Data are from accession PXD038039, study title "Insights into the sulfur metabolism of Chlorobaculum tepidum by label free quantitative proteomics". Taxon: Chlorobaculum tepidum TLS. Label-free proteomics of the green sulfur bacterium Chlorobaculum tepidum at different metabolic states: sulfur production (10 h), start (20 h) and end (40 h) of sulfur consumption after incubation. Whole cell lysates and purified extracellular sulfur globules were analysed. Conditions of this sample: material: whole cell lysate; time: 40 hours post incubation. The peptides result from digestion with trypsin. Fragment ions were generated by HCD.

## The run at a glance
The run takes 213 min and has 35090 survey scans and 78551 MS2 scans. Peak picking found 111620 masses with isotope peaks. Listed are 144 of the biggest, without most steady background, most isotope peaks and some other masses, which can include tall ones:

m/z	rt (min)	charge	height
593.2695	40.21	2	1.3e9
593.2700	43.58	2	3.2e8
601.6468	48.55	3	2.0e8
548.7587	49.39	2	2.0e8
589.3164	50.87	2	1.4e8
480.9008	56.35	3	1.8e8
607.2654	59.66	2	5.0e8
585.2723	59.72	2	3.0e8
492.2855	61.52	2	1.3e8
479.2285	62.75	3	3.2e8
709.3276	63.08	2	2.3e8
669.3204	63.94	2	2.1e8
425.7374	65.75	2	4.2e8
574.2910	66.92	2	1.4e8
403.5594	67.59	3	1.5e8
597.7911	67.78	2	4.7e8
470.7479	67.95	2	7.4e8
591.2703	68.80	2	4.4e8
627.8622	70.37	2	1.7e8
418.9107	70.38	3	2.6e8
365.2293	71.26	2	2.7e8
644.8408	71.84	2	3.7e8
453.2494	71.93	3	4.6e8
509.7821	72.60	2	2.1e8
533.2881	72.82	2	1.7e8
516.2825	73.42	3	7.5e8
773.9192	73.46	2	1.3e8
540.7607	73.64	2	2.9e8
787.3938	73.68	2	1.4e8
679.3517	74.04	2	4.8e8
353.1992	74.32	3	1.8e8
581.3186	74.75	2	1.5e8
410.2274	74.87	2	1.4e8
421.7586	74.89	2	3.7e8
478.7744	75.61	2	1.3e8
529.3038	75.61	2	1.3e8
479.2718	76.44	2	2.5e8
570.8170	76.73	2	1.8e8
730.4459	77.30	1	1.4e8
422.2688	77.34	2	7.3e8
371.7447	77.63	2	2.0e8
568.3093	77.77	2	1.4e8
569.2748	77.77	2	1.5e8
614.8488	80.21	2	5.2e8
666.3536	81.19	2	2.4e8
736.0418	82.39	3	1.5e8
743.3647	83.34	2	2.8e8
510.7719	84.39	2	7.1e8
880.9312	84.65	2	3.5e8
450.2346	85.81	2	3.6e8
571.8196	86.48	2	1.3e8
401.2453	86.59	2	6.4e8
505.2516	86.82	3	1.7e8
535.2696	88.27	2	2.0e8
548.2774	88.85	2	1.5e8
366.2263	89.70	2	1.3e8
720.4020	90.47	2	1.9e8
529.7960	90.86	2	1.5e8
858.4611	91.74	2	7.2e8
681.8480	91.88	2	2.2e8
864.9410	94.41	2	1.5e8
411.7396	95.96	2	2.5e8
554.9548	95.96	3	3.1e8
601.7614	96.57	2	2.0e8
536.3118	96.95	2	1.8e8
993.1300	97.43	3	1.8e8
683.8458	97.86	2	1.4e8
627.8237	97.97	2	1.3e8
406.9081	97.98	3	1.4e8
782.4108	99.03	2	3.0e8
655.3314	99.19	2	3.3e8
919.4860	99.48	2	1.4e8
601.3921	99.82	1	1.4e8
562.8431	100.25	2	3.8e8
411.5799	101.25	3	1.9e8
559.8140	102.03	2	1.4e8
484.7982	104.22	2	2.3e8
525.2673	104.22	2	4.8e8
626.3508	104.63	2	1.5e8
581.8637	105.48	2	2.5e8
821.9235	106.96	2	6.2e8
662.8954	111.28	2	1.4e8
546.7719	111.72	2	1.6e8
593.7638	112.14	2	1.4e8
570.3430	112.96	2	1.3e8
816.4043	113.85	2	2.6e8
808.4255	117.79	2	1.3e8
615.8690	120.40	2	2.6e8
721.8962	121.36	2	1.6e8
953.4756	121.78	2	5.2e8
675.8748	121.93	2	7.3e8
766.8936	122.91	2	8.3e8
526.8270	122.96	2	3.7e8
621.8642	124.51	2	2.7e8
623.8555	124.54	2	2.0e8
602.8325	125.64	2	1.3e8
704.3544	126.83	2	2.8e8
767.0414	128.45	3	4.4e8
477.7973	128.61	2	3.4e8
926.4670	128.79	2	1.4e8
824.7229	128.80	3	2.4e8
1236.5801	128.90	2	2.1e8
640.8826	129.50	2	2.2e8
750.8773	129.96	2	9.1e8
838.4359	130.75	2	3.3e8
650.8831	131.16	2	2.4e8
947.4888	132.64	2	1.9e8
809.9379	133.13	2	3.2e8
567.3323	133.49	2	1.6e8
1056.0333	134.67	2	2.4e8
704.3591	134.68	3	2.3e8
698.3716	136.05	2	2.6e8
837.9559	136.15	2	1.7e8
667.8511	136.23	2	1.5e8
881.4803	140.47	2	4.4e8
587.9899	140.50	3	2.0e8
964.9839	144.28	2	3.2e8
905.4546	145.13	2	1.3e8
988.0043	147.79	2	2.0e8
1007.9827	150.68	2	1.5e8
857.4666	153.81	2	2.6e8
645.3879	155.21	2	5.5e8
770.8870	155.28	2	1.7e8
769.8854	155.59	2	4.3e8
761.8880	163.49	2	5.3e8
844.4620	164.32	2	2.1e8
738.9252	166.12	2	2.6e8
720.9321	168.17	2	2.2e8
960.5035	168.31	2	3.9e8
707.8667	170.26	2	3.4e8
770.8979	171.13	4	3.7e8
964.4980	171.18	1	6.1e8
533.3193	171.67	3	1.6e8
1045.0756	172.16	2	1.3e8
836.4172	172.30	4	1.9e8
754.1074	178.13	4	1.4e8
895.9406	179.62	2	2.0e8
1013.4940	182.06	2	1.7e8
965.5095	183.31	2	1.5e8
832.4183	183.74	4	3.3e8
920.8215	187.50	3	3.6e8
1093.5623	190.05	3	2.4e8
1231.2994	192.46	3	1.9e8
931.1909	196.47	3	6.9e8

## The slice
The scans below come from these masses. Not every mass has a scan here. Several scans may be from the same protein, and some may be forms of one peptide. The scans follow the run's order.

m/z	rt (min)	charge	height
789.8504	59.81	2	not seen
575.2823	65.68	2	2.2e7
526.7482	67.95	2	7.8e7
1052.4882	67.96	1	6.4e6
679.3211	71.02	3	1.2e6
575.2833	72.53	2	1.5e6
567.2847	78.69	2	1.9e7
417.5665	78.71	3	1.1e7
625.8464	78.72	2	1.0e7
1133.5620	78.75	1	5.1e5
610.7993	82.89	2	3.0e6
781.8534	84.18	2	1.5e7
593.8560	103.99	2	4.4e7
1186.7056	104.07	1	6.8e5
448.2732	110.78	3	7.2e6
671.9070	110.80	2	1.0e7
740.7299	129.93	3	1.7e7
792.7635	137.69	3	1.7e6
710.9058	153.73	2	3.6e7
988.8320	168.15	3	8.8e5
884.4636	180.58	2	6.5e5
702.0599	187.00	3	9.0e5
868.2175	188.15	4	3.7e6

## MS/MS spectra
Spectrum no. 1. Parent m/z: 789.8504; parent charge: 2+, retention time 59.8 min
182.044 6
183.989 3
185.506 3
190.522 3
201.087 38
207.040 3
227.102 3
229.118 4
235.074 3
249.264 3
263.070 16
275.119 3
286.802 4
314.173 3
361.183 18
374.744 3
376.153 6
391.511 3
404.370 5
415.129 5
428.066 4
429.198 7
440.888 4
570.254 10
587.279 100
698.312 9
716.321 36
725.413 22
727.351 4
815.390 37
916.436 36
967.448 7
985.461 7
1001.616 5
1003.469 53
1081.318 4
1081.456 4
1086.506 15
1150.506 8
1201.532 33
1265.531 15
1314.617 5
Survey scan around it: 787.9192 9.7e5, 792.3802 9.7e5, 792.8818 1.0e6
Match: AEIDM[Oxidation]STVEPEGER (0.99)
Explained peaks:
182.044 6 ?
183.989 3 ?
185.506 3 ?
190.522 3 ?
201.087 38 b2
207.040 3 ?
227.102 3 internal-EP
229.118 4 internal-ID
235.074 3 internal-M[Oxidation]S
249.264 3 ?
263.070 16 internal-DM[Oxidation]
275.119 3 ?
286.802 4 ?
314.173 3 b3
361.183 18 y3
374.744 3 ?
376.153 6 internal-IDM[Oxidation]
391.511 3 ?
404.370 5 ?
415.129 5 ?
428.066 4 ?
429.198 7 b4
440.888 4 ?
570.254 10 y5-17
587.279 100 y5
698.312 9 y6-18
716.321 36 y6
725.413 22 ?
727.351 4 ?
815.390 37 y7
916.436 36 y8
967.448 7 ?
985.461 7 y9-18
1001.616 5 ?
1003.469 53 y9
1081.318 4 ?
1081.456 4 ?
1086.506 15 y10-64
1150.506 8 y10
1201.532 33 y11-64
1265.531 15 y11
1314.617 5 y12-64

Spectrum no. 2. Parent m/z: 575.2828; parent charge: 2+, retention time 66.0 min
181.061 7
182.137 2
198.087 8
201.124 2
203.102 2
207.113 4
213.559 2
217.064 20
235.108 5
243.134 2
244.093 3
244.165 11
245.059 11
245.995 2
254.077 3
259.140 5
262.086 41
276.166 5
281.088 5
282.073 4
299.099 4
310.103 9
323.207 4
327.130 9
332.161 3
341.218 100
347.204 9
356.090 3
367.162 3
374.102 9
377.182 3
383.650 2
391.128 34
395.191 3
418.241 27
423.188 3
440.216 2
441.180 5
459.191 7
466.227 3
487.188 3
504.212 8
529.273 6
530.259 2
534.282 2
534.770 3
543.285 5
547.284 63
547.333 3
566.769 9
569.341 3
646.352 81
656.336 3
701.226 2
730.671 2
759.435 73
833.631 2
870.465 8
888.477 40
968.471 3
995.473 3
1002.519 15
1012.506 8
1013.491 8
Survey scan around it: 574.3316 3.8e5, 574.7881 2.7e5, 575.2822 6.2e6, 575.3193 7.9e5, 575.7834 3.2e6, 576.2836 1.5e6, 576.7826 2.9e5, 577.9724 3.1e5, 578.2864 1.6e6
Match: M[Oxidation]NELVEAATR (0.99)
Explained peaks:
181.061 7 ?
182.137 2 ?
198.087 8 b2-64
201.124 2 ?
203.102 2 ?
207.113 4 ?
213.559 2 ?
217.064 20 ?
235.108 5 ?
243.134 2 internal-EL
244.093 3 internal-NE
244.165 11 ?
245.059 11 b2-17
245.995 2 ?
254.077 3 ?
259.140 5 y2-17
262.086 41 b2
276.166 5 y2
281.088 5 ?
282.073 4 ?
299.099 4 ?
310.103 9 ?
323.207 4 ?
327.130 9 b3-64
332.161 3 ?
341.218 100 ?
347.204 9 y3
356.090 3 ?
367.162 3 ?
374.102 9 b3-17
377.182 3 ?
383.650 2 ?
391.128 34 b3
395.191 3 ?
418.241 27 y4
423.188 3 ?
440.216 2 b4-64
441.180 5 ?
459.191 7 ?
466.227 3 ?
487.188 3 b4-17
504.212 8 b4
529.273 6 y5-18
530.259 2 y5-17
534.282 2 ?
534.770 3 ?
543.285 5 p-64^2+
547.284 63 y5
547.333 3 ?
566.769 9 p-17^2+
569.341 3 ?
646.352 81 y6
656.336 3 ?
701.226 2 ?
730.671 2 ?
759.435 73 y7
833.631 2 ?
870.465 8 y8-18
888.477 40 y8
968.471 3 ?
995.473 3 ?
1002.519 15 y9
1012.506 8 ?
1013.491 8 ?

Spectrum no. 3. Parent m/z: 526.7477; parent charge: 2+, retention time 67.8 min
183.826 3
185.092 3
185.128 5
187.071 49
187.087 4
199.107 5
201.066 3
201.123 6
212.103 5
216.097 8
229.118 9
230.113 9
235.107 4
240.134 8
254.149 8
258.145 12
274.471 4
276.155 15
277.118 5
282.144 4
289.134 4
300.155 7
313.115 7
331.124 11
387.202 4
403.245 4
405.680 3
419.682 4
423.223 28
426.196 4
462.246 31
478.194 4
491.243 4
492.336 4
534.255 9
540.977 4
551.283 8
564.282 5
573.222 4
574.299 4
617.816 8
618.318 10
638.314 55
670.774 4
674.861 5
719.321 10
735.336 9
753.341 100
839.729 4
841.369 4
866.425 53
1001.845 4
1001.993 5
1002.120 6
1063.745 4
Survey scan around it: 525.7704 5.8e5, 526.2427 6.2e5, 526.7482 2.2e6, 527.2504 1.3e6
Match: DALDSQFEK (0.99)
Explained peaks:
183.826 3 ?
185.092 3 ?
185.128 5 internal-AL
187.071 49 b2
187.087 4 ?
199.107 5 ?
201.066 3 ?
201.123 6 internal-LD-28
212.103 5 ?
216.097 8 internal-SQ
229.118 9 internal-LD
230.113 9 ?
235.107 4 ?
240.134 8 ?
254.149 8 ?
258.145 12 y2-18
274.471 4 ?
276.155 15 y2
277.118 5 internal-FE
282.144 4 b3-18
289.134 4 ?
300.155 7 b3
313.115 7 internal-DSQ-18
331.124 11 internal-DSQ
387.202 4 ?
403.245 4 ?
405.680 3 ?
419.682 4 ?
423.223 28 y3
426.196 4 ?
462.246 31 ?
478.194 4 internal-DSQF
491.243 4 ?
492.336 4 ?
534.255 9 y4-17
540.977 4 ?
551.283 8 y4
564.282 5 ?
573.222 4 ?
574.299 4 ?
617.816 8 ?
618.318 10 ?
638.314 55 y5
670.774 4 ?
674.861 5 ?
719.321 10 ?
735.336 9 y6-18
753.341 100 y6
839.729 4 ?
841.369 4 ?
866.425 53 y7
1001.845 4 ?
1001.993 5 ?
1002.120 6 ?
1063.745 4 ?

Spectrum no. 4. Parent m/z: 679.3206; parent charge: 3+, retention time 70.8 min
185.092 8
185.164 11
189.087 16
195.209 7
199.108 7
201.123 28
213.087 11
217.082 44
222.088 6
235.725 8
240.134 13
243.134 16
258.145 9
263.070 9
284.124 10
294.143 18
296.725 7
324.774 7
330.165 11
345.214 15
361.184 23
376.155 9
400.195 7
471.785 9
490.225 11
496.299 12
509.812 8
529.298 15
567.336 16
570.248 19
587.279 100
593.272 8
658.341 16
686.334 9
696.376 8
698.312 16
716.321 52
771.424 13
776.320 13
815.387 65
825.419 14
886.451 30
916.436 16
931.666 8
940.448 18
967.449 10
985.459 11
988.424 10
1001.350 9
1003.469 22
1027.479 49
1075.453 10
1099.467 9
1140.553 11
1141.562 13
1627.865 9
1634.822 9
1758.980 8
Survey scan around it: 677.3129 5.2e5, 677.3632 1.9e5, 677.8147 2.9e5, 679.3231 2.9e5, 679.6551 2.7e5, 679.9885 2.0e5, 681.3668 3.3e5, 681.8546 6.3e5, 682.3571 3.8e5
Relative to scan 1, this peptide measures about 457.25 Da heavier. Shared peaks include scan 1's y3, y5, y6, y7, y8 and y9. Shifted by that mass: that scan's b2 to 658.341 (b6 here), b3 to 771.424 (b7 here), b4 to 886.451 (b8 here).
Match: SIEKAEIDM[Oxidation]STVEPEGER (0.99)
Explained peaks:
185.092 8 ?
185.164 11 ?
189.087 16 internal-ST
195.209 7 ?
199.108 7 ?
201.123 28 b2
213.087 11 ?
217.082 44 ?
222.088 6 ?
235.725 8 ?
240.134 13 internal-EK-18
243.134 16 internal-IE
258.145 9 internal-EK
263.070 9 internal-DM[Oxidation]
284.124 10 internal-PEG
294.143 18 y5^2+
296.725 7 ?
324.774 7 ?
330.165 11 b3
345.214 15 ?
361.184 23 y3
376.155 9 internal-IDM[Oxidation]
400.195 7 ?
471.785 9 ?
490.225 11 y4
496.299 12 ?
509.812 8 ?
529.298 15 b5
567.336 16 ?
570.248 19 y5-17
587.279 100 y5
593.272 8 ?
658.341 16 b6
686.334 9 ?
696.376 8 ?
698.312 16 y6-18
716.321 52 y6
771.424 13 b7
776.320 13 ?
815.387 65 y7
825.419 14 ?
886.451 30 b8
916.436 16 y8
931.666 8 ?
940.448 18 ?
967.449 10 ?
985.459 11 y9-18
988.424 10 ?
1001.350 9 ?
1003.469 22 y9
1027.479 49 ?
1075.453 10 ?
1099.467 9 ?
1140.553 11 ?
1141.562 13 ?
1627.865 9 ?
1634.822 9 ?
1758.980 8 ?

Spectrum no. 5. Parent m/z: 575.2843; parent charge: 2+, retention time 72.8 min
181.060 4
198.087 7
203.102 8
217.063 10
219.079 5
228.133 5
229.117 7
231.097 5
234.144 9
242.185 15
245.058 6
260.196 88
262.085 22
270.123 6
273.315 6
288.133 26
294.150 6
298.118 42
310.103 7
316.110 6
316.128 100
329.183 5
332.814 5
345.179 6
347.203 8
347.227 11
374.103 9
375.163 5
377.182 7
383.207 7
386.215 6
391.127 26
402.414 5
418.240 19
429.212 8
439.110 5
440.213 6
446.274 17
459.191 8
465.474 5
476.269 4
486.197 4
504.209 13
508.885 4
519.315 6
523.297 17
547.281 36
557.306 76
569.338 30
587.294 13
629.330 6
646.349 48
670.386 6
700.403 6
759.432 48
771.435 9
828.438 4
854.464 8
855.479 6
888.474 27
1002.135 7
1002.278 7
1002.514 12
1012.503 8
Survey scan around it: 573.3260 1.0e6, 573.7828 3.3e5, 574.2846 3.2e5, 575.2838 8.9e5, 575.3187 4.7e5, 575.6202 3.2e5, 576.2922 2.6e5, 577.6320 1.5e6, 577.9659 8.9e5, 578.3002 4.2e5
The same precursor as scan 2, but 7 min later. Recurring here: that scan's b4, y3, y4, y5, y6, y7, y8 and y9.
Match: M[Oxidation]NELVEAATR (0.99)
Explained peaks:
181.060 4 ?
198.087 7 b2-64
203.102 8 ?
217.063 10 ?
219.079 5 ?
228.133 5 ?
229.117 7 ?
231.097 5 ?
234.144 9 ?
242.185 15 ?
245.058 6 b2-17
260.196 88 ?
262.085 22 b2
270.123 6 ?
273.315 6 ?
288.133 26 ?
294.150 6 ?
298.118 42 ?
310.103 7 ?
316.110 6 ?
316.128 100 ?
329.183 5 ?
332.814 5 ?
345.179 6 ?
347.203 8 y3
347.227 11 ?
374.103 9 b3-17
375.163 5 ?
377.182 7 ?
383.207 7 ?
386.215 6 ?
391.127 26 b3
402.414 5 ?
418.240 19 y4
429.212 8 ?
439.110 5 ?
440.213 6 b4-64
446.274 17 ?
459.191 8 ?
465.474 5 ?
476.269 4 ?
486.197 4 b4-18
504.209 13 b4
508.885 4 ?
519.315 6 ?
523.297 17 ?
547.281 36 y5
557.306 76 ?
569.338 30 ?
587.294 13 ?
629.330 6 ?
646.349 48 y6
670.386 6 ?
700.403 6 ?
759.432 48 y7
771.435 9 ?
828.438 4 ?
854.464 8 ?
855.479 6 ?
888.474 27 y8
1002.135 7 ?
1002.278 7 ?
1002.514 12 y9
1012.503 8 ?

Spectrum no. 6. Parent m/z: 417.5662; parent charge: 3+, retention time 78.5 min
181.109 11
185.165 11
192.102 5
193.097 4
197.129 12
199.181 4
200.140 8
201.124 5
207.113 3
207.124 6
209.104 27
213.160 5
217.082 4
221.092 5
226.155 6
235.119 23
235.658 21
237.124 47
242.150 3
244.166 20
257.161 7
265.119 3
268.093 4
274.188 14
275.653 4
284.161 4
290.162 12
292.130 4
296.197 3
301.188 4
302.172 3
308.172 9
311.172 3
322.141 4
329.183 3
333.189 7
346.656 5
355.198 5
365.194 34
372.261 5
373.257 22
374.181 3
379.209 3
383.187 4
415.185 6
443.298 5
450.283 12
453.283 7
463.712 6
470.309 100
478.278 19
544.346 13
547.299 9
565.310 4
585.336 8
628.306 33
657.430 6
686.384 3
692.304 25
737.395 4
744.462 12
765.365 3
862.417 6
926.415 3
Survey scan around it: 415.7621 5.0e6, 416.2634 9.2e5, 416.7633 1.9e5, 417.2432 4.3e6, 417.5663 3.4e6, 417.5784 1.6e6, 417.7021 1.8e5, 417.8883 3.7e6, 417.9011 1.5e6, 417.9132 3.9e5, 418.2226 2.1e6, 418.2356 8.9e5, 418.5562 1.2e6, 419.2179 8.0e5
Match: HAVGLSTDPVVR (0.99)
Explained peaks:
181.109 11 a2
185.165 11 ?
192.102 5 ?
193.097 4 ?
197.129 12 internal-PV
199.181 4 ?
200.140 8 ?
201.124 5 internal-LS
207.113 3 ?
207.124 6 ?
209.104 27 b2
213.160 5 ?
217.082 4 internal-TD
221.092 5 ?
226.155 6 ?
235.119 23 ?
235.658 21 y4^2+
237.124 47 ?
242.150 3 ?
244.166 20 ?
257.161 7 y2-17
265.119 3 ?
268.093 4 ?
274.188 14 y2
275.653 4 ?
284.161 4 internal-LST-18
290.162 12 b3-18
292.130 4 ?
296.197 3 internal-PVV
301.188 4 ?
302.172 3 internal-LST
308.172 9 b3
311.172 3 ?
322.141 4 ?
329.183 3 ?
333.189 7 ?
346.656 5 ?
355.198 5 ?
365.194 34 b4
372.261 5 ?
373.257 22 y3
374.181 3 ?
379.209 3 ?
383.187 4 ?
415.185 6 ?
443.298 5 ?
450.283 12 a5
453.283 7 y4-17
463.712 6 ?
470.309 100 y4
478.278 19 b5
544.346 13 ?
547.299 9 b6-18
565.310 4 b6
585.336 8 y5
628.306 33 ?
657.430 6 ?
686.384 3 y6
692.304 25 ?
737.395 4 ?
744.462 12 ?
765.365 3 ?
862.417 6 ?
926.415 3 ?
Probably co-isolated: TYGALSLTAKPK [z=3] - y2 244.166, b2 265.119, b3 322.141, y3 372.261, y4 443.298, y5 544.346, y6 657.430, y7 744.462

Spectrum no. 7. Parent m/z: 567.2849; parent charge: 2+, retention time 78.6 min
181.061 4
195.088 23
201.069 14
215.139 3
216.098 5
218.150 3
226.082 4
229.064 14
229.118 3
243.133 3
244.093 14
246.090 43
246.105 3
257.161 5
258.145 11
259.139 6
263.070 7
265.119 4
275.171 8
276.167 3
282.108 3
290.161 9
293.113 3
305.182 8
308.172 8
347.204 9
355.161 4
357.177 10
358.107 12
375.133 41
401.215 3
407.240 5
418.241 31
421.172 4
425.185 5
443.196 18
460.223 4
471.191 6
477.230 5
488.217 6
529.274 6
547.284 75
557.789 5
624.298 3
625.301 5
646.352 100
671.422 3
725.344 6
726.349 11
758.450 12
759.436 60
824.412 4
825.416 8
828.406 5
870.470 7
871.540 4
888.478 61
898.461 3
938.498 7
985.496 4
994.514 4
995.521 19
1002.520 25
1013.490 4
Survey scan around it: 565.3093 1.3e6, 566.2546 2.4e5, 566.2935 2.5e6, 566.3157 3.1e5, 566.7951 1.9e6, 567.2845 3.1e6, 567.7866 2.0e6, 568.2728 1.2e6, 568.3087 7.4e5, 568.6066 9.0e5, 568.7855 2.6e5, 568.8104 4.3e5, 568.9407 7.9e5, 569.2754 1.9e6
Against scan 2, the neutral mass is about 16.00 Da lighter. Shared peaks include scan 2's y2, y3, y4, y5, y6, y7, y8 and y9. Shifted by that mass: scan 2's b2 to 246.090, b3 to 375.133, b4 to 488.217.
Match: MNELVEAATR (0.99)
Explained peaks:
181.061 4 ?
195.088 23 ?
201.069 14 ?
215.139 3 internal-EL-28
216.098 5 internal-NE-28
218.150 3 ?
226.082 4 internal-NE-18
229.064 14 b2-17
229.118 3 internal-VE
243.133 3 internal-EL
244.093 14 internal-NE
246.090 43 b2
246.105 3 ?
257.161 5 ?
258.145 11 ?
259.139 6 y2-17
263.070 7 ?
265.119 4 ?
275.171 8 ?
276.167 3 y2
282.108 3 ?
290.161 9 ?
293.113 3 ?
305.182 8 ?
308.172 8 ?
347.204 9 y3
355.161 4 ?
357.177 10 internal-NEL
358.107 12 b3-17
375.133 41 b3
401.215 3 y4-17
407.240 5 ?
418.241 31 y4
421.172 4 ?
425.185 5 ?
443.196 18 ?
460.223 4 a4
471.191 6 b4-17
477.230 5 ?
488.217 6 b4
529.274 6 y5-18
547.284 75 y5
557.789 5 ?
624.298 3 ?
625.301 5 ?
646.352 100 y6
671.422 3 ?
725.344 6 ?
726.349 11 ?
758.450 12 ?
759.436 60 y7
824.412 4 ?
825.416 8 ?
828.406 5 ?
870.470 7 y8-18
871.540 4 ?
888.478 61 y8
898.461 3 ?
938.498 7 ?
985.496 4 y9-17
994.514 4 ?
995.521 19 ?
1002.520 25 y9
1013.490 4 ?
Probably co-isolated: HGLVTFGDSAK [z=2] - b2 195.088, y2 218.150, y3 305.182, b3 308.172, b4 407.240, y5 477.230, y6 624.298, y7 725.344, y8 824.412, y10 994.514

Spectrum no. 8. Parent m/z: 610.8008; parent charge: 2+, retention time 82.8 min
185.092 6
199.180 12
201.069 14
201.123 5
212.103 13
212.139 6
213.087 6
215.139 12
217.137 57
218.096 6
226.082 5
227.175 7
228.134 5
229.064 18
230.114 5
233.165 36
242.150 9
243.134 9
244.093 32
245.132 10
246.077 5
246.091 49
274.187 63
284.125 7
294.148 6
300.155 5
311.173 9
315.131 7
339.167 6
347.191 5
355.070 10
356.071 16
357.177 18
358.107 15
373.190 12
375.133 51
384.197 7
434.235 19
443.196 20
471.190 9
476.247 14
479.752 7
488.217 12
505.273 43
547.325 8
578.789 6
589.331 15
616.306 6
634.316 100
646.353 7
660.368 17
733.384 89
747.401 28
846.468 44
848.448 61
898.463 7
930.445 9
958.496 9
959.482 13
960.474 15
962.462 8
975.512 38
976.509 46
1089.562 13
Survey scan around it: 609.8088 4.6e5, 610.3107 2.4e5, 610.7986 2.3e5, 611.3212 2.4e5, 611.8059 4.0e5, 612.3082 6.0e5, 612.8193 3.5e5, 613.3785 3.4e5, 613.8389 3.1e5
Against scan 7, the neutral mass is about 87.03 Da heavier. The peaks in common include that scan's b2, b3 and b4. Shifted by that mass: that scan's y3 to 434.235 (y4 here), y4 to 505.273 (y5 here), y5 to 634.316 (y6 here), y6 to 733.384 (y7 here), y7 to 846.468 (y8 here).
Match: MNELVEAATRS (0.99)
Explained peaks:
185.092 6 ?
199.180 12 ?
201.069 14 ?
201.123 5 ?
212.103 13 ?
212.139 6 ?
213.087 6 ?
215.139 12 internal-EL-28
217.137 57 ?
218.096 6 a2
226.082 5 internal-NE-18
227.175 7 ?
228.134 5 ?
229.064 18 b2-17
230.114 5 ?
233.165 36 ?
242.150 9 ?
243.134 9 internal-EL
244.093 32 internal-NE
245.132 10 ?
246.077 5 ?
246.091 49 b2
274.187 63 ?
284.125 7 ?
294.148 6 ?
300.155 5 internal-VEA
311.173 9 ?
315.131 7 ?
339.167 6 internal-NEL-18
347.191 5 ?
355.070 10 ?
356.071 16 ?
357.177 18 internal-NEL
358.107 15 b3-17
373.190 12 ?
375.133 51 b3
384.197 7 ?
434.235 19 y4
443.196 20 ?
471.190 9 b4-17
476.247 14 ?
479.752 7 ?
488.217 12 b4
505.273 43 y5
547.325 8 ?
578.789 6 ?
589.331 15 ?
616.306 6 y6-18
634.316 100 y6
646.353 7 ?
660.368 17 ?
733.384 89 y7
747.401 28 ?
846.468 44 y8
848.448 61 ?
898.463 7 ?
930.445 9 ?
958.496 9 ?
959.482 13 ?
960.474 15 ?
962.462 8 ?
975.512 38 y9
976.509 46 ?
1089.562 13 y10
Probably co-isolated: MLQTSAISDVR [z=2] - b2 245.132, y2 274.187, b3 373.190, y4 476.247, y5 589.331, y6 660.368, y7 747.401, y8 848.448, y9 976.509

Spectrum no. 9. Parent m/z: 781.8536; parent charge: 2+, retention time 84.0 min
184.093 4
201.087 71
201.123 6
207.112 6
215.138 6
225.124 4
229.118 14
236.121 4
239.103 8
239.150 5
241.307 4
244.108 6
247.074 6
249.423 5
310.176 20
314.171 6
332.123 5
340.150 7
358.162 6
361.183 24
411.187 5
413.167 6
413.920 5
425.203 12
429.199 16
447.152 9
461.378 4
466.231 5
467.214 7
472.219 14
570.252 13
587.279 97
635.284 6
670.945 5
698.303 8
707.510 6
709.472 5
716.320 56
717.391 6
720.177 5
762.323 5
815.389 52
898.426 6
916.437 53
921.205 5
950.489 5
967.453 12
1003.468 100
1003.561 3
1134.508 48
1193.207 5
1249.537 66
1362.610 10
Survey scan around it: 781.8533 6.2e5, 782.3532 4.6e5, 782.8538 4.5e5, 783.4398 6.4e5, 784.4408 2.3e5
Compared with scan 1, this peptide measures about 15.99 Da lighter. The peaks in common include that scan's b3, b4, y3, y5, y6, y7, y8 and y9. Shifted by that mass: scan 1's y10 to 1134.508, y11 to 1249.537.
Match: AEIDMSTVEPEGER (0.99)
Explained peaks:
184.093 4 ?
201.087 71 b2
201.123 6 internal-TV
207.112 6 ?
215.138 6 ?
225.124 4 ?
229.118 14 internal-ID
236.121 4 ?
239.103 8 ?
239.150 5 ?
241.307 4 ?
244.108 6 ?
247.074 6 internal-DM
249.423 5 ?
310.176 20 ?
314.171 6 b3
332.123 5 ?
340.150 7 internal-EID-18
358.162 6 internal-EID
361.183 24 y3
411.187 5 b4-18
413.167 6 internal-EPEG
413.920 5 ?
425.203 12 ?
429.199 16 b4
447.152 9 ?
461.378 4 ?
466.231 5 ?
467.214 7 ?
472.219 14 y4-18
570.252 13 y5-17
587.279 97 y5
635.284 6 ?
670.945 5 ?
698.303 8 ?
707.510 6 ?
709.472 5 ?
716.320 56 y6
717.391 6 ?
720.177 5 ?
762.323 5 ?
815.389 52 y7
898.426 6 y8-18
916.437 53 y8
921.205 5 ?
950.489 5 ?
967.453 12 ?
1003.468 100 y9
1003.561 3 ?
1134.508 48 y10
1193.207 5 ?
1249.537 66 y11
1362.610 10 y12

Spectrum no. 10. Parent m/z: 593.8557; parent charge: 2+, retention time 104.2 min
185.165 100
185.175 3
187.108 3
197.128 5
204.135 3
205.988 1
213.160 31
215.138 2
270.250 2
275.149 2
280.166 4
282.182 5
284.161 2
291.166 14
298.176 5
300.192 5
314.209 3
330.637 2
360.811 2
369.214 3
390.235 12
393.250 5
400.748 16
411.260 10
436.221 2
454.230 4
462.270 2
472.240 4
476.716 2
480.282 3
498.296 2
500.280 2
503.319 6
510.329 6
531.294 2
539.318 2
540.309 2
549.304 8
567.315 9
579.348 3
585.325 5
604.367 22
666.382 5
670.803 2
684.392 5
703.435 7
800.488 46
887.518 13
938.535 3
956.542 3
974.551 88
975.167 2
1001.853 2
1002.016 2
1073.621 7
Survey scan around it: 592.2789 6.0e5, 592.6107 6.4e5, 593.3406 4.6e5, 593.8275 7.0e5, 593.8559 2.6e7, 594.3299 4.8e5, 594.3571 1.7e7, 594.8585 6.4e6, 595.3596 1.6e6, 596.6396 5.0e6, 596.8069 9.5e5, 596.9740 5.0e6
Match: LVSSPVTLVSGK (0.99)
Explained peaks:
185.165 100 a2
185.175 3 ?
187.108 3 y2-17
197.128 5 internal-PV
204.135 3 y2
205.988 1 ?
213.160 31 b2
215.138 2 internal-TL
270.250 2 ?
275.149 2 ?
280.166 4 internal-PVT-18
282.182 5 b3-18
284.161 2 internal-SPV
291.166 14 y3
298.176 5 internal-PVT
300.192 5 b3
314.209 3 internal-VTL
330.637 2 ?
360.811 2 ?
369.214 3 b4-18
390.235 12 y4
393.250 5 ?
400.748 16 y8^2+
411.260 10 internal-PVTL
436.221 2 ?
454.230 4 ?
462.270 2 ?
472.240 4 ?
476.716 2 ?
480.282 3 ?
498.296 2 ?
500.280 2 ?
503.319 6 y5
510.329 6 internal-PVTLV
531.294 2 ?
539.318 2 ?
540.309 2 ?
549.304 8 ?
567.315 9 ?
579.348 3 ?
585.325 5 ?
604.367 22 y6
666.382 5 b7-18
670.803 2 ?
684.392 5 b7
703.435 7 y7
800.488 46 y8
887.518 13 y9
938.535 3 ?
956.542 3 y10-18
974.551 88 y10
975.167 2 ?
1001.853 2 ?
1002.016 2 ?
1073.621 7 y11

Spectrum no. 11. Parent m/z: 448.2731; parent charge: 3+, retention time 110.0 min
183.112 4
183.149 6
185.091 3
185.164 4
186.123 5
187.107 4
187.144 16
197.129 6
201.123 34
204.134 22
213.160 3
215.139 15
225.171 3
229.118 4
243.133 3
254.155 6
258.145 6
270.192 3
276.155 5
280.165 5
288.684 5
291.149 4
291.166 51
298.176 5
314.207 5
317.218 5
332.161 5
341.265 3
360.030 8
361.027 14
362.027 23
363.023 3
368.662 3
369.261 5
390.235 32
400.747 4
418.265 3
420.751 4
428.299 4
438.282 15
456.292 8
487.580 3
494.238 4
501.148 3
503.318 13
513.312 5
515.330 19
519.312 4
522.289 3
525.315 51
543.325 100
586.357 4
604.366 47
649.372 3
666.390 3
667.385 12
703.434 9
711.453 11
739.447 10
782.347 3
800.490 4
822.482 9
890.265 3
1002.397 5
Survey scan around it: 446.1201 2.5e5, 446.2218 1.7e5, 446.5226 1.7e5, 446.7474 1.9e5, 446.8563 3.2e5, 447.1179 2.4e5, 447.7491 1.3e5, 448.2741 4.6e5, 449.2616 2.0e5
Relative to scan 10, this peptide measures about 156.10 Da heavier. Recurring here: that scan's y2, y3, y4, y5, y6, y7, y8 and y8^2+. Shifted by that mass: scan 10's b2 to 369.261 (b3 here), b3 to 456.292 (b4 here).
Match: RLVSSPVTLVSGK (0.99)
Explained peaks:
183.112 4 internal-VT-18
183.149 6 ?
185.091 3 internal-SP
185.164 4 internal-LV-28
186.123 5 y2-18
187.107 4 y2-17
187.144 16 internal-TL-28
197.129 6 internal-PV
201.123 34 internal-VT
204.134 22 y2
213.160 3 internal-LV
215.139 15 internal-TL
225.171 3 ?
229.118 4 ?
243.133 3 ?
254.155 6 ?
258.145 6 ?
270.192 3 b2
276.155 5 ?
280.165 5 internal-PVT-18
288.684 5 ?
291.149 4 ?
291.166 51 y3
298.176 5 internal-PVT
314.207 5 internal-VTL
317.218 5 ?
332.161 5 ?
341.265 3 a3
360.030 8 ?
361.027 14 ?
362.027 23 ?
363.023 3 ?
368.662 3 ?
369.261 5 b3
390.235 32 y4
400.747 4 y8^2+
418.265 3 ?
420.751 4 b8^2+
428.299 4 a4
438.282 15 b4-18
456.292 8 b4
487.580 3 ?
494.238 4 ?
501.148 3 ?
503.318 13 y5
513.312 5 ?
515.330 19 a5
519.312 4 ?
522.289 3 ?
525.315 51 b5-18
543.325 100 b5
586.357 4 y6-18
604.366 47 y6
649.372 3 ?
666.390 3 ?
667.385 12 ?
703.434 9 y7
711.453 11 a7
739.447 10 b7
782.347 3 ?
800.490 4 y8
822.482 9 b8-18
890.265 3 ?
1002.397 5 ?

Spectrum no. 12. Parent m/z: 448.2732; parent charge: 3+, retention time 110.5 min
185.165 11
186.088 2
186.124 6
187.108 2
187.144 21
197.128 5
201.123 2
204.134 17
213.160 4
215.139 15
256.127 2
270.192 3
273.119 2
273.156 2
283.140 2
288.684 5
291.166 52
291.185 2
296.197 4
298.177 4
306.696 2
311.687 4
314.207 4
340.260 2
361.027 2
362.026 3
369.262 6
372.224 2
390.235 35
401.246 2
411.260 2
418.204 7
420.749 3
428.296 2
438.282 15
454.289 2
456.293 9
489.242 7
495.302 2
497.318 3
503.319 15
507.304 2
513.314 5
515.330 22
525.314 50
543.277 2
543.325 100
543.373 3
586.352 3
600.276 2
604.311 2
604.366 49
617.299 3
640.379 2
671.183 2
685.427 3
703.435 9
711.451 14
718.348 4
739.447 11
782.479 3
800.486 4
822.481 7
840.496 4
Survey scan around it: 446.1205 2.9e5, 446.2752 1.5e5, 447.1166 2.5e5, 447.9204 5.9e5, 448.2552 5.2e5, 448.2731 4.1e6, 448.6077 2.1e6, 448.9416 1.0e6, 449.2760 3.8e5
Same precursor as scan 11. Shared peaks include scan 11's b8^2+, y2, y3, y4, y5, y6, y7 and y8.
Match: RLVSSPVTLVSGK (0.99)
Explained peaks:
185.165 11 internal-LV-28
186.088 2 ?
186.124 6 y2-18
187.108 2 y2-17
187.144 21 internal-TL-28
197.128 5 internal-PV
201.123 2 internal-VT
204.134 17 y2
213.160 4 internal-LV
215.139 15 internal-TL
256.127 2 ?
270.192 3 b2
273.119 2 ?
273.156 2 y3-18
283.140 2 ?
288.684 5 ?
291.166 52 y3
291.185 2 ?
296.197 4 internal-VTL-18
298.177 4 internal-PVT
306.696 2 ?
311.687 4 b6-18^2+
314.207 4 internal-VTL
340.260 2 ?
361.027 2 ?
362.026 3 ?
369.262 6 b3
372.224 2 y4-18
390.235 35 y4
401.246 2 ?
411.260 2 internal-PVTL
418.204 7 ?
420.749 3 b8^2+
428.296 2 a4
438.282 15 b4-18
454.289 2 ?
456.293 9 b4
489.242 7 ?
495.302 2 ?
497.318 3 ?
503.319 15 y5
507.304 2 ?
513.314 5 ?
515.330 22 a5
525.314 50 b5-18
543.277 2 ?
543.325 100 b5
543.373 3 ?
586.352 3 y6-18
600.276 2 ?
604.311 2 ?
604.366 49 y6
617.299 3 ?
640.379 2 b6
671.183 2 ?
685.427 3 y7-18
703.435 9 y7
711.451 14 a7
718.348 4 ?
739.447 11 b7
782.479 3 y8-18
800.486 4 y8
822.481 7 b8-18
840.496 4 b8

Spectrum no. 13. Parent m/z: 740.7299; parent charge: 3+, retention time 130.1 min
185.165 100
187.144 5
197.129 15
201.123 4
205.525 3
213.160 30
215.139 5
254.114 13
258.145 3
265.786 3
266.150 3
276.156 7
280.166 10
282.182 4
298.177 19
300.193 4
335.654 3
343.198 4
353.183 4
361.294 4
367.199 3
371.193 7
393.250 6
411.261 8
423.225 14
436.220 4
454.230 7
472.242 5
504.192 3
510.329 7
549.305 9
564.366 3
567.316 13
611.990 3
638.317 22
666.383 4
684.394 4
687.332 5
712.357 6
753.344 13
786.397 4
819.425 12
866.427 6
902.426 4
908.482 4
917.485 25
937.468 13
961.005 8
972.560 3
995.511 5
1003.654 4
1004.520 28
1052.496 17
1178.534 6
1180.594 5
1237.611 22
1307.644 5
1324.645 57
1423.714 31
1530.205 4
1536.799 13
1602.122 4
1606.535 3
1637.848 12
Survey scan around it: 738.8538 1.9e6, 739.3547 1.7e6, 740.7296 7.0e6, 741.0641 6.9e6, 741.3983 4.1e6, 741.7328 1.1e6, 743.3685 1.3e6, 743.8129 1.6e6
Relative to scan 10, this peptide measures about 1033.47 Da heavier. Shared peaks include scan 10's b2, b3 and b7. Shifted by that mass: scan 10's y2 to 1237.611 (y11 here), y3 to 1324.645 (y12 here), y4 to 1423.714 (y13 here), y5 to 1536.799 (y14 here), y6 to 1637.848 (y15 here).
Match: LVSSPVTLVSGKDALDSQFEK (0.99)
Explained peaks:
185.165 100 a2
187.144 5 internal-TL-28
197.129 15 internal-PV
201.123 4 internal-VT
205.525 3 ?
213.160 30 b2
215.139 5 internal-TL
254.114 13 ?
258.145 3 y2-18
265.786 3 ?
266.150 3 ?
276.156 7 y2
280.166 10 internal-PVT-18
282.182 4 b3-18
298.177 19 internal-PVT
300.193 4 b3
335.654 3 ?
343.198 4 ?
353.183 4 ?
361.294 4 ?
367.199 3 ?
371.193 7 internal-VSSP
393.250 6 ?
411.261 8 internal-PVTL
423.225 14 y3
436.220 4 ?
454.230 7 ?
472.242 5 ?
504.192 3 ?
510.329 7 internal-PVTLV
549.305 9 ?
564.366 3 ?
567.316 13 ?
611.990 3 ?
638.317 22 y5
666.383 4 b7-18
684.394 4 b7
687.332 5 ?
712.357 6 y13^2+
753.344 13 y6
786.397 4 ?
819.425 12 y15^2+
866.427 6 y7
902.426 4 ?
908.482 4 y17-18^2+
917.485 25 y17^2+
937.468 13 y8
961.005 8 y18^2+
972.560 3 ?
995.511 5 y19-18^2+
1003.654 4 ?
1004.520 28 y19^2+
1052.496 17 y9
1178.534 6 ?
1180.594 5 y10
1237.611 22 y11
1307.644 5 ?
1324.645 57 y12
1423.714 31 y13
1530.205 4 ?
1536.799 13 y14
1602.122 4 ?
1606.535 3 ?
1637.848 12 y15

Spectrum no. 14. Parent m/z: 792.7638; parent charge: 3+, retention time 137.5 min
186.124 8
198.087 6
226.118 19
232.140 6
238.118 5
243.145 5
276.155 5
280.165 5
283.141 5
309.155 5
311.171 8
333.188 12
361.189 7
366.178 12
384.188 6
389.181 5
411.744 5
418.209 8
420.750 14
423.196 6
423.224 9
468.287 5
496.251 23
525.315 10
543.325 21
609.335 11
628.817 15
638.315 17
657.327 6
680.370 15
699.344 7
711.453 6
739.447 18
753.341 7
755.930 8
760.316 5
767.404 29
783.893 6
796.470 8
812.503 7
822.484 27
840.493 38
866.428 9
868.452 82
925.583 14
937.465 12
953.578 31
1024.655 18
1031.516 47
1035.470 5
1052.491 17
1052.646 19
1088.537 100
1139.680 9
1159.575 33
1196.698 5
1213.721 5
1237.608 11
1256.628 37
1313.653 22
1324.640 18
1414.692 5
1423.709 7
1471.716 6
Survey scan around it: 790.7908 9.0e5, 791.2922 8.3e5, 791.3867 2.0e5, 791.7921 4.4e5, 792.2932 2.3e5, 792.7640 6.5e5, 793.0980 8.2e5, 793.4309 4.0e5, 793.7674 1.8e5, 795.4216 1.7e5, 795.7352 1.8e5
Compared with scan 13, the neutral mass is about 156.10 Da heavier. The peaks in common include scan 13's y5, y6, y7, y8, y9, y11, y12 and y13. Shifted by that mass: that scan's b7 to 840.493 (b8 here).
Match: RLVSSPVTLVSGKDALDSQFEK (0.99)
Explained peaks:
186.124 8 ?
198.087 6 ?
226.118 19 ?
232.140 6 ?
238.118 5 ?
243.145 5 ?
276.155 5 y2
280.165 5 ?
283.141 5 ?
309.155 5 ?
311.171 8 ?
333.188 12 ?
361.189 7 ?
366.178 12 ?
384.188 6 ?
389.181 5 ?
411.744 5 b8-18^2+
418.209 8 ?
420.750 14 b8^2+
423.196 6 ?
423.224 9 y3
468.287 5 b9-18^2+
496.251 23 ?
525.315 10 b5-18
543.325 21 b5
609.335 11 ?
628.817 15 ?
638.315 17 y5
657.327 6 ?
680.370 15 ?
699.344 7 ?
711.453 6 a7
739.447 18 b7
753.341 7 y6
755.930 8 b15^2+
760.316 5 ?
767.404 29 ?
783.893 6 ?
796.470 8 ?
812.503 7 a8
822.484 27 b8-18
840.493 38 b8
866.428 9 y7
868.452 82 ?
925.583 14 a9
937.465 12 y8
953.578 31 b9
1024.655 18 a10
1031.516 47 ?
1035.470 5 y9-17
1052.491 17 y9
1052.646 19 b10
1088.537 100 ?
1139.680 9 b11
1159.575 33 ?
1196.698 5 b12
1213.721 5 ?
1237.608 11 y11
1256.628 37 ?
1313.653 22 ?
1324.640 18 y12
1414.692 5 ?
1423.709 7 y13
1471.716 6 ?

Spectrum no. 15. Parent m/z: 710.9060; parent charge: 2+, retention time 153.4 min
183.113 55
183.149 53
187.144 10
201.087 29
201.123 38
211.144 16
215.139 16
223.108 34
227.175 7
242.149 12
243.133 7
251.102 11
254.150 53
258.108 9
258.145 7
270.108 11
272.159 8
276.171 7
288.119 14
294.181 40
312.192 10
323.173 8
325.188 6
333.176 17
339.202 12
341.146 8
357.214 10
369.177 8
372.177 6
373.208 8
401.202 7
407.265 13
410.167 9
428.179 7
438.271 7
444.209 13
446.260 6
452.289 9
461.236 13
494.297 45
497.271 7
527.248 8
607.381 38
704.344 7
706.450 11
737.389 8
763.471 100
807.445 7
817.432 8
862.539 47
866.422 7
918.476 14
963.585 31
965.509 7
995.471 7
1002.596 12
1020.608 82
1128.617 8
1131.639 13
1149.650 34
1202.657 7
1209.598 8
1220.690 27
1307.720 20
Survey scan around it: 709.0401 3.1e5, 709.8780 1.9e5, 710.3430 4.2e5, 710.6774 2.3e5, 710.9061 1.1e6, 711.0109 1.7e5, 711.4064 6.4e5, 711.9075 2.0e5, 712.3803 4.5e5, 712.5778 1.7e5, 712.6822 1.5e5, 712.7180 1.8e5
Match: LSAEGTVGVISLFK (0.99)
Explained peaks:
183.113 55 b2-18
183.149 53 ?
187.144 10 ?
201.087 29 internal-AE
201.123 38 b2
211.144 16 ?
215.139 16 ?
223.108 34 ?
227.175 7 ?
242.149 12 ?
243.133 7 ?
251.102 11 ?
254.150 53 b3-18
258.108 9 internal-AEG
258.145 7 internal-GTV
270.108 11 internal-SAE-18
272.159 8 b3
276.171 7 y2-18
288.119 14 internal-SAE
294.181 40 y2
312.192 10 ?
323.173 8 ?
325.188 6 ?
333.176 17 ?
339.202 12 ?
341.146 8 ?
357.214 10 internal-TVGV
369.177 8 ?
372.177 6 ?
373.208 8 a4
401.202 7 b4
407.265 13 y3
410.167 9 ?
428.179 7 ?
438.271 7 ?
444.209 13 ?
446.260 6 ?
452.289 9 ?
461.236 13 ?
494.297 45 y4
497.271 7 ?
527.248 8 ?
607.381 38 y5
704.344 7 ?
706.450 11 y6
737.389 8 ?
763.471 100 y7
807.445 7 ?
817.432 8 ?
862.539 47 y8
866.422 7 ?
918.476 14 ?
963.585 31 y9
965.509 7 ?
995.471 7 ?
1002.596 12 y10-18
1020.608 82 y10
1128.617 8 ?
1131.639 13 y11-18
1149.650 34 y11
1202.657 7 ?
1209.598 8 ?
1220.690 27 y12
1307.720 20 y13

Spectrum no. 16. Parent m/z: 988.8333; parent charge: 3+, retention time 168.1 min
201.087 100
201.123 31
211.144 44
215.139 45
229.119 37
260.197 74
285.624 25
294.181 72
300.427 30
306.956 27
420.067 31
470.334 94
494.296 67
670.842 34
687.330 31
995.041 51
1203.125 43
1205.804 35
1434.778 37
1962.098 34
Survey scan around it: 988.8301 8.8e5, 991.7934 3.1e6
Match: AEIDMSTVEPEGERLSAEGTVGVISLFK (0.60); another sequence or form (0.40)
Explained peaks:
201.087 100 b2
201.123 31 ?
211.144 44 ?
215.139 45 ?
229.119 37 ?
260.197 74 ?
285.624 25 ?
294.181 72 y2
300.427 30 ?
306.956 27 ?
420.067 31 ?
470.334 94 ?
494.296 67 y4
670.842 34 ?
687.330 31 ?
995.041 51 y19^2+
1203.125 43 y23^2+
1205.804 35 ?
1434.778 37 ?
1962.098 34 ?

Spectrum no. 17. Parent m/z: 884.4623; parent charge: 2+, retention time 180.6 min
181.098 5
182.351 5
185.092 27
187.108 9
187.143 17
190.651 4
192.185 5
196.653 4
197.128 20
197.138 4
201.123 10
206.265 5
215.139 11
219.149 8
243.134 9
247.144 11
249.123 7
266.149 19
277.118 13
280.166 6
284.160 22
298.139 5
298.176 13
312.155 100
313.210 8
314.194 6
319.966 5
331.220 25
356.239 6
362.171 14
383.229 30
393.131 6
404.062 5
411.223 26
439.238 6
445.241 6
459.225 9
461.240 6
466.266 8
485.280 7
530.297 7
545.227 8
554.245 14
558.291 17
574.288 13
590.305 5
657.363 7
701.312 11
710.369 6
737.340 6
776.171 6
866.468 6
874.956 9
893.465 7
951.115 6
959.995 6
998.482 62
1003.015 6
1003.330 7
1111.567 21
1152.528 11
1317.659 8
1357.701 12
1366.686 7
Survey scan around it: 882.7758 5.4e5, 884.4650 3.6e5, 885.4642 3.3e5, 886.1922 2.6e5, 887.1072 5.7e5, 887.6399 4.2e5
Match: PVDVFVIPSIFEYDK (0.99)
Explained peaks:
181.098 5 ?
182.351 5 ?
185.092 27 internal-PS
187.108 9 ?
187.143 17 ?
190.651 4 ?
192.185 5 ?
196.653 4 ?
197.128 20 b2
197.138 4 ?
201.123 10 internal-SI
206.265 5 ?
215.139 11 ?
219.149 8 internal-VF-28
243.134 9 ?
247.144 11 internal-VF
249.123 7 internal-FE-28
266.149 19 ?
277.118 13 internal-FE
280.166 6 internal-IPS-18
284.160 22 a3
298.139 5 ?
298.176 13 internal-IPS
312.155 100 b3
313.210 8 ?
314.194 6 ?
319.966 5 ?
331.220 25 ?
356.239 6 ?
362.171 14 internal-DVF
383.229 30 a4
393.131 6 ?
404.062 5 ?
411.223 26 b4
439.238 6 ?
445.241 6 internal-PSIF
459.225 9 ?
461.240 6 internal-VDVF
466.266 8 ?
485.280 7 ?
530.297 7 a5
545.227 8 ?
554.245 14 y4
558.291 17 b5
574.288 13 internal-PSIFE
590.305 5 ?
657.363 7 b6
701.312 11 y5
710.369 6 ?
737.340 6 ?
776.171 6 ?
866.468 6 ?
874.956 9 ?
893.465 7 ?
951.115 6 ?
959.995 6 ?
998.482 62 y8
1003.015 6 ?
1003.330 7 ?
1111.567 21 y9
1152.528 11 ?
1317.659 8 ?
1357.701 12 y11
1366.686 7 ?

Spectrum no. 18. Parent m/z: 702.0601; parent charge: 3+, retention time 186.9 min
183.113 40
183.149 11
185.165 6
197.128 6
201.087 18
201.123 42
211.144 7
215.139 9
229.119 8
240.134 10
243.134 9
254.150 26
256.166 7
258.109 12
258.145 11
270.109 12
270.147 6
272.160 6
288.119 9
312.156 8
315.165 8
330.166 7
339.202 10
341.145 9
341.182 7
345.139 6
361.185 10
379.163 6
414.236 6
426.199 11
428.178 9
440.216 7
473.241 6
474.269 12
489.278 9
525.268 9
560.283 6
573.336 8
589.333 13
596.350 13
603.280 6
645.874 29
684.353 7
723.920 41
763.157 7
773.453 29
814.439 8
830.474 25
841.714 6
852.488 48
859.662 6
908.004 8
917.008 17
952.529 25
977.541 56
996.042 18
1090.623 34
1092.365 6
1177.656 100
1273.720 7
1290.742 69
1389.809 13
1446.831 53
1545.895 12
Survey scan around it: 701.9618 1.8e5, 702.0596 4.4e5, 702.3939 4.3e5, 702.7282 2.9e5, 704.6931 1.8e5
Against scan 15, this peptide measures about 683.36 Da heavier. Recurring here: scan 15's b2 and b3. Shifted by that mass: that scan's y2 to 977.541 (y8 here), y3 to 1090.623 (y9 here), y4 to 1177.656 (y10 here), y5 to 1290.742 (y11 here), y6 to 1389.809 (y12 here).
Match: LSAEGTVGVISLFKEVLGER (0.99)
Explained peaks:
183.113 40 b2-18
183.149 11 ?
185.165 6 ?
197.128 6 ?
201.087 18 internal-AE
201.123 42 b2
211.144 7 ?
215.139 9 ?
229.119 8 internal-EV
240.134 10 internal-KE-18
243.134 9 ?
254.150 26 b3-18
256.166 7 internal-VGV
258.109 12 internal-AEG
258.145 11 internal-KE
270.109 12 internal-SAE-18
270.147 6 ?
272.160 6 b3
288.119 9 internal-SAE
312.156 8 ?
315.165 8 internal-GTVG
330.166 7 ?
339.202 10 ?
341.145 9 ?
341.182 7 ?
345.139 6 internal-SAEG
361.185 10 y3
379.163 6 ?
414.236 6 ?
426.199 11 ?
428.178 9 ?
440.216 7 b5-18
473.241 6 ?
474.269 12 y4
489.278 9 y8^2+
525.268 9 ?
560.283 6 ?
573.336 8 y5
589.333 13 y10^2+
596.350 13 ?
603.280 6 ?
645.874 29 y11^2+
684.353 7 ?
723.920 41 y13^2+
763.157 7 ?
773.453 29 y14^2+
814.439 8 ?
830.474 25 y7
841.714 6 ?
852.488 48 y16^2+
859.662 6 ?
908.004 8 y17-18^2+
917.008 17 y17^2+
952.529 25 y18^2+
977.541 56 y8
996.042 18 y19^2+
1090.623 34 y9
1092.365 6 ?
1177.656 100 y10
1273.720 7 y11-17
1290.742 69 y11
1389.809 13 y12
1446.831 53 y13
1545.895 12 y14

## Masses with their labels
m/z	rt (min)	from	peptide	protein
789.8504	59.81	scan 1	AEIDM[Oxidation]STVEPEGER	htpG
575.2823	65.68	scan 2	M[Oxidation]NELVEAATR	htpG
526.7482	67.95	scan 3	DALDSQFEK	htpG
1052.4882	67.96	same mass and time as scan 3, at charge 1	DALDSQFEK	htpG
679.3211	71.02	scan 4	SIEKAEIDM[Oxidation]STVEPEGER	htpG
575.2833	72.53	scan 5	M[Oxidation]NELVEAATR	htpG
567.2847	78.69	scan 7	MNELVEAATR	htpG
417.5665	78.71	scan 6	HAVGLSTDPVVR	htpG
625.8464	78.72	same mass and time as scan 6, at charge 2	HAVGLSTDPVVR	htpG
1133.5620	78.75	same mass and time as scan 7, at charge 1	MNELVEAATR	htpG
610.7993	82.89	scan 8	MNELVEAATRS	htpG
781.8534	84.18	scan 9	AEIDMSTVEPEGER	htpG
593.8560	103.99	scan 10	LVSSPVTLVSGK	htpG
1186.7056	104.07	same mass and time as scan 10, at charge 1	LVSSPVTLVSGK	htpG
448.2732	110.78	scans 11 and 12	RLVSSPVTLVSGK	htpG
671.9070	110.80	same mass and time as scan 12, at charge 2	RLVSSPVTLVSGK	htpG
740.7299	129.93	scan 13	LVSSPVTLVSGKDALDSQFEK	htpG
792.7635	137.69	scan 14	RLVSSPVTLVSGKDALDSQFEK	htpG
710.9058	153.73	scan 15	LSAEGTVGVISLFK	htpG
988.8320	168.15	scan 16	AEIDMSTVEPEGERLSAEGTVGVISLFK (uncertain)	htpG, if the peptide is right
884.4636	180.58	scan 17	PVDVFVIPSIFEYDK	htpG
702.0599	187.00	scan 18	LSAEGTVGVISLFKEVLGER	htpG
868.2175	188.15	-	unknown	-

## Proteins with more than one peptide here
- Scans 1, 2, 3, 4, 5, 6, 7, 8, 9, 10, 11, 12, 13, 14, 15, 17 and 18: 13 peptides of Chaperone protein HtpG (htpG, Q8KE61). These scans cover residues 461-475, 480-517, 526-547, 581-592 and 619-629 of its 629 residues. Scan 16 may belong here too.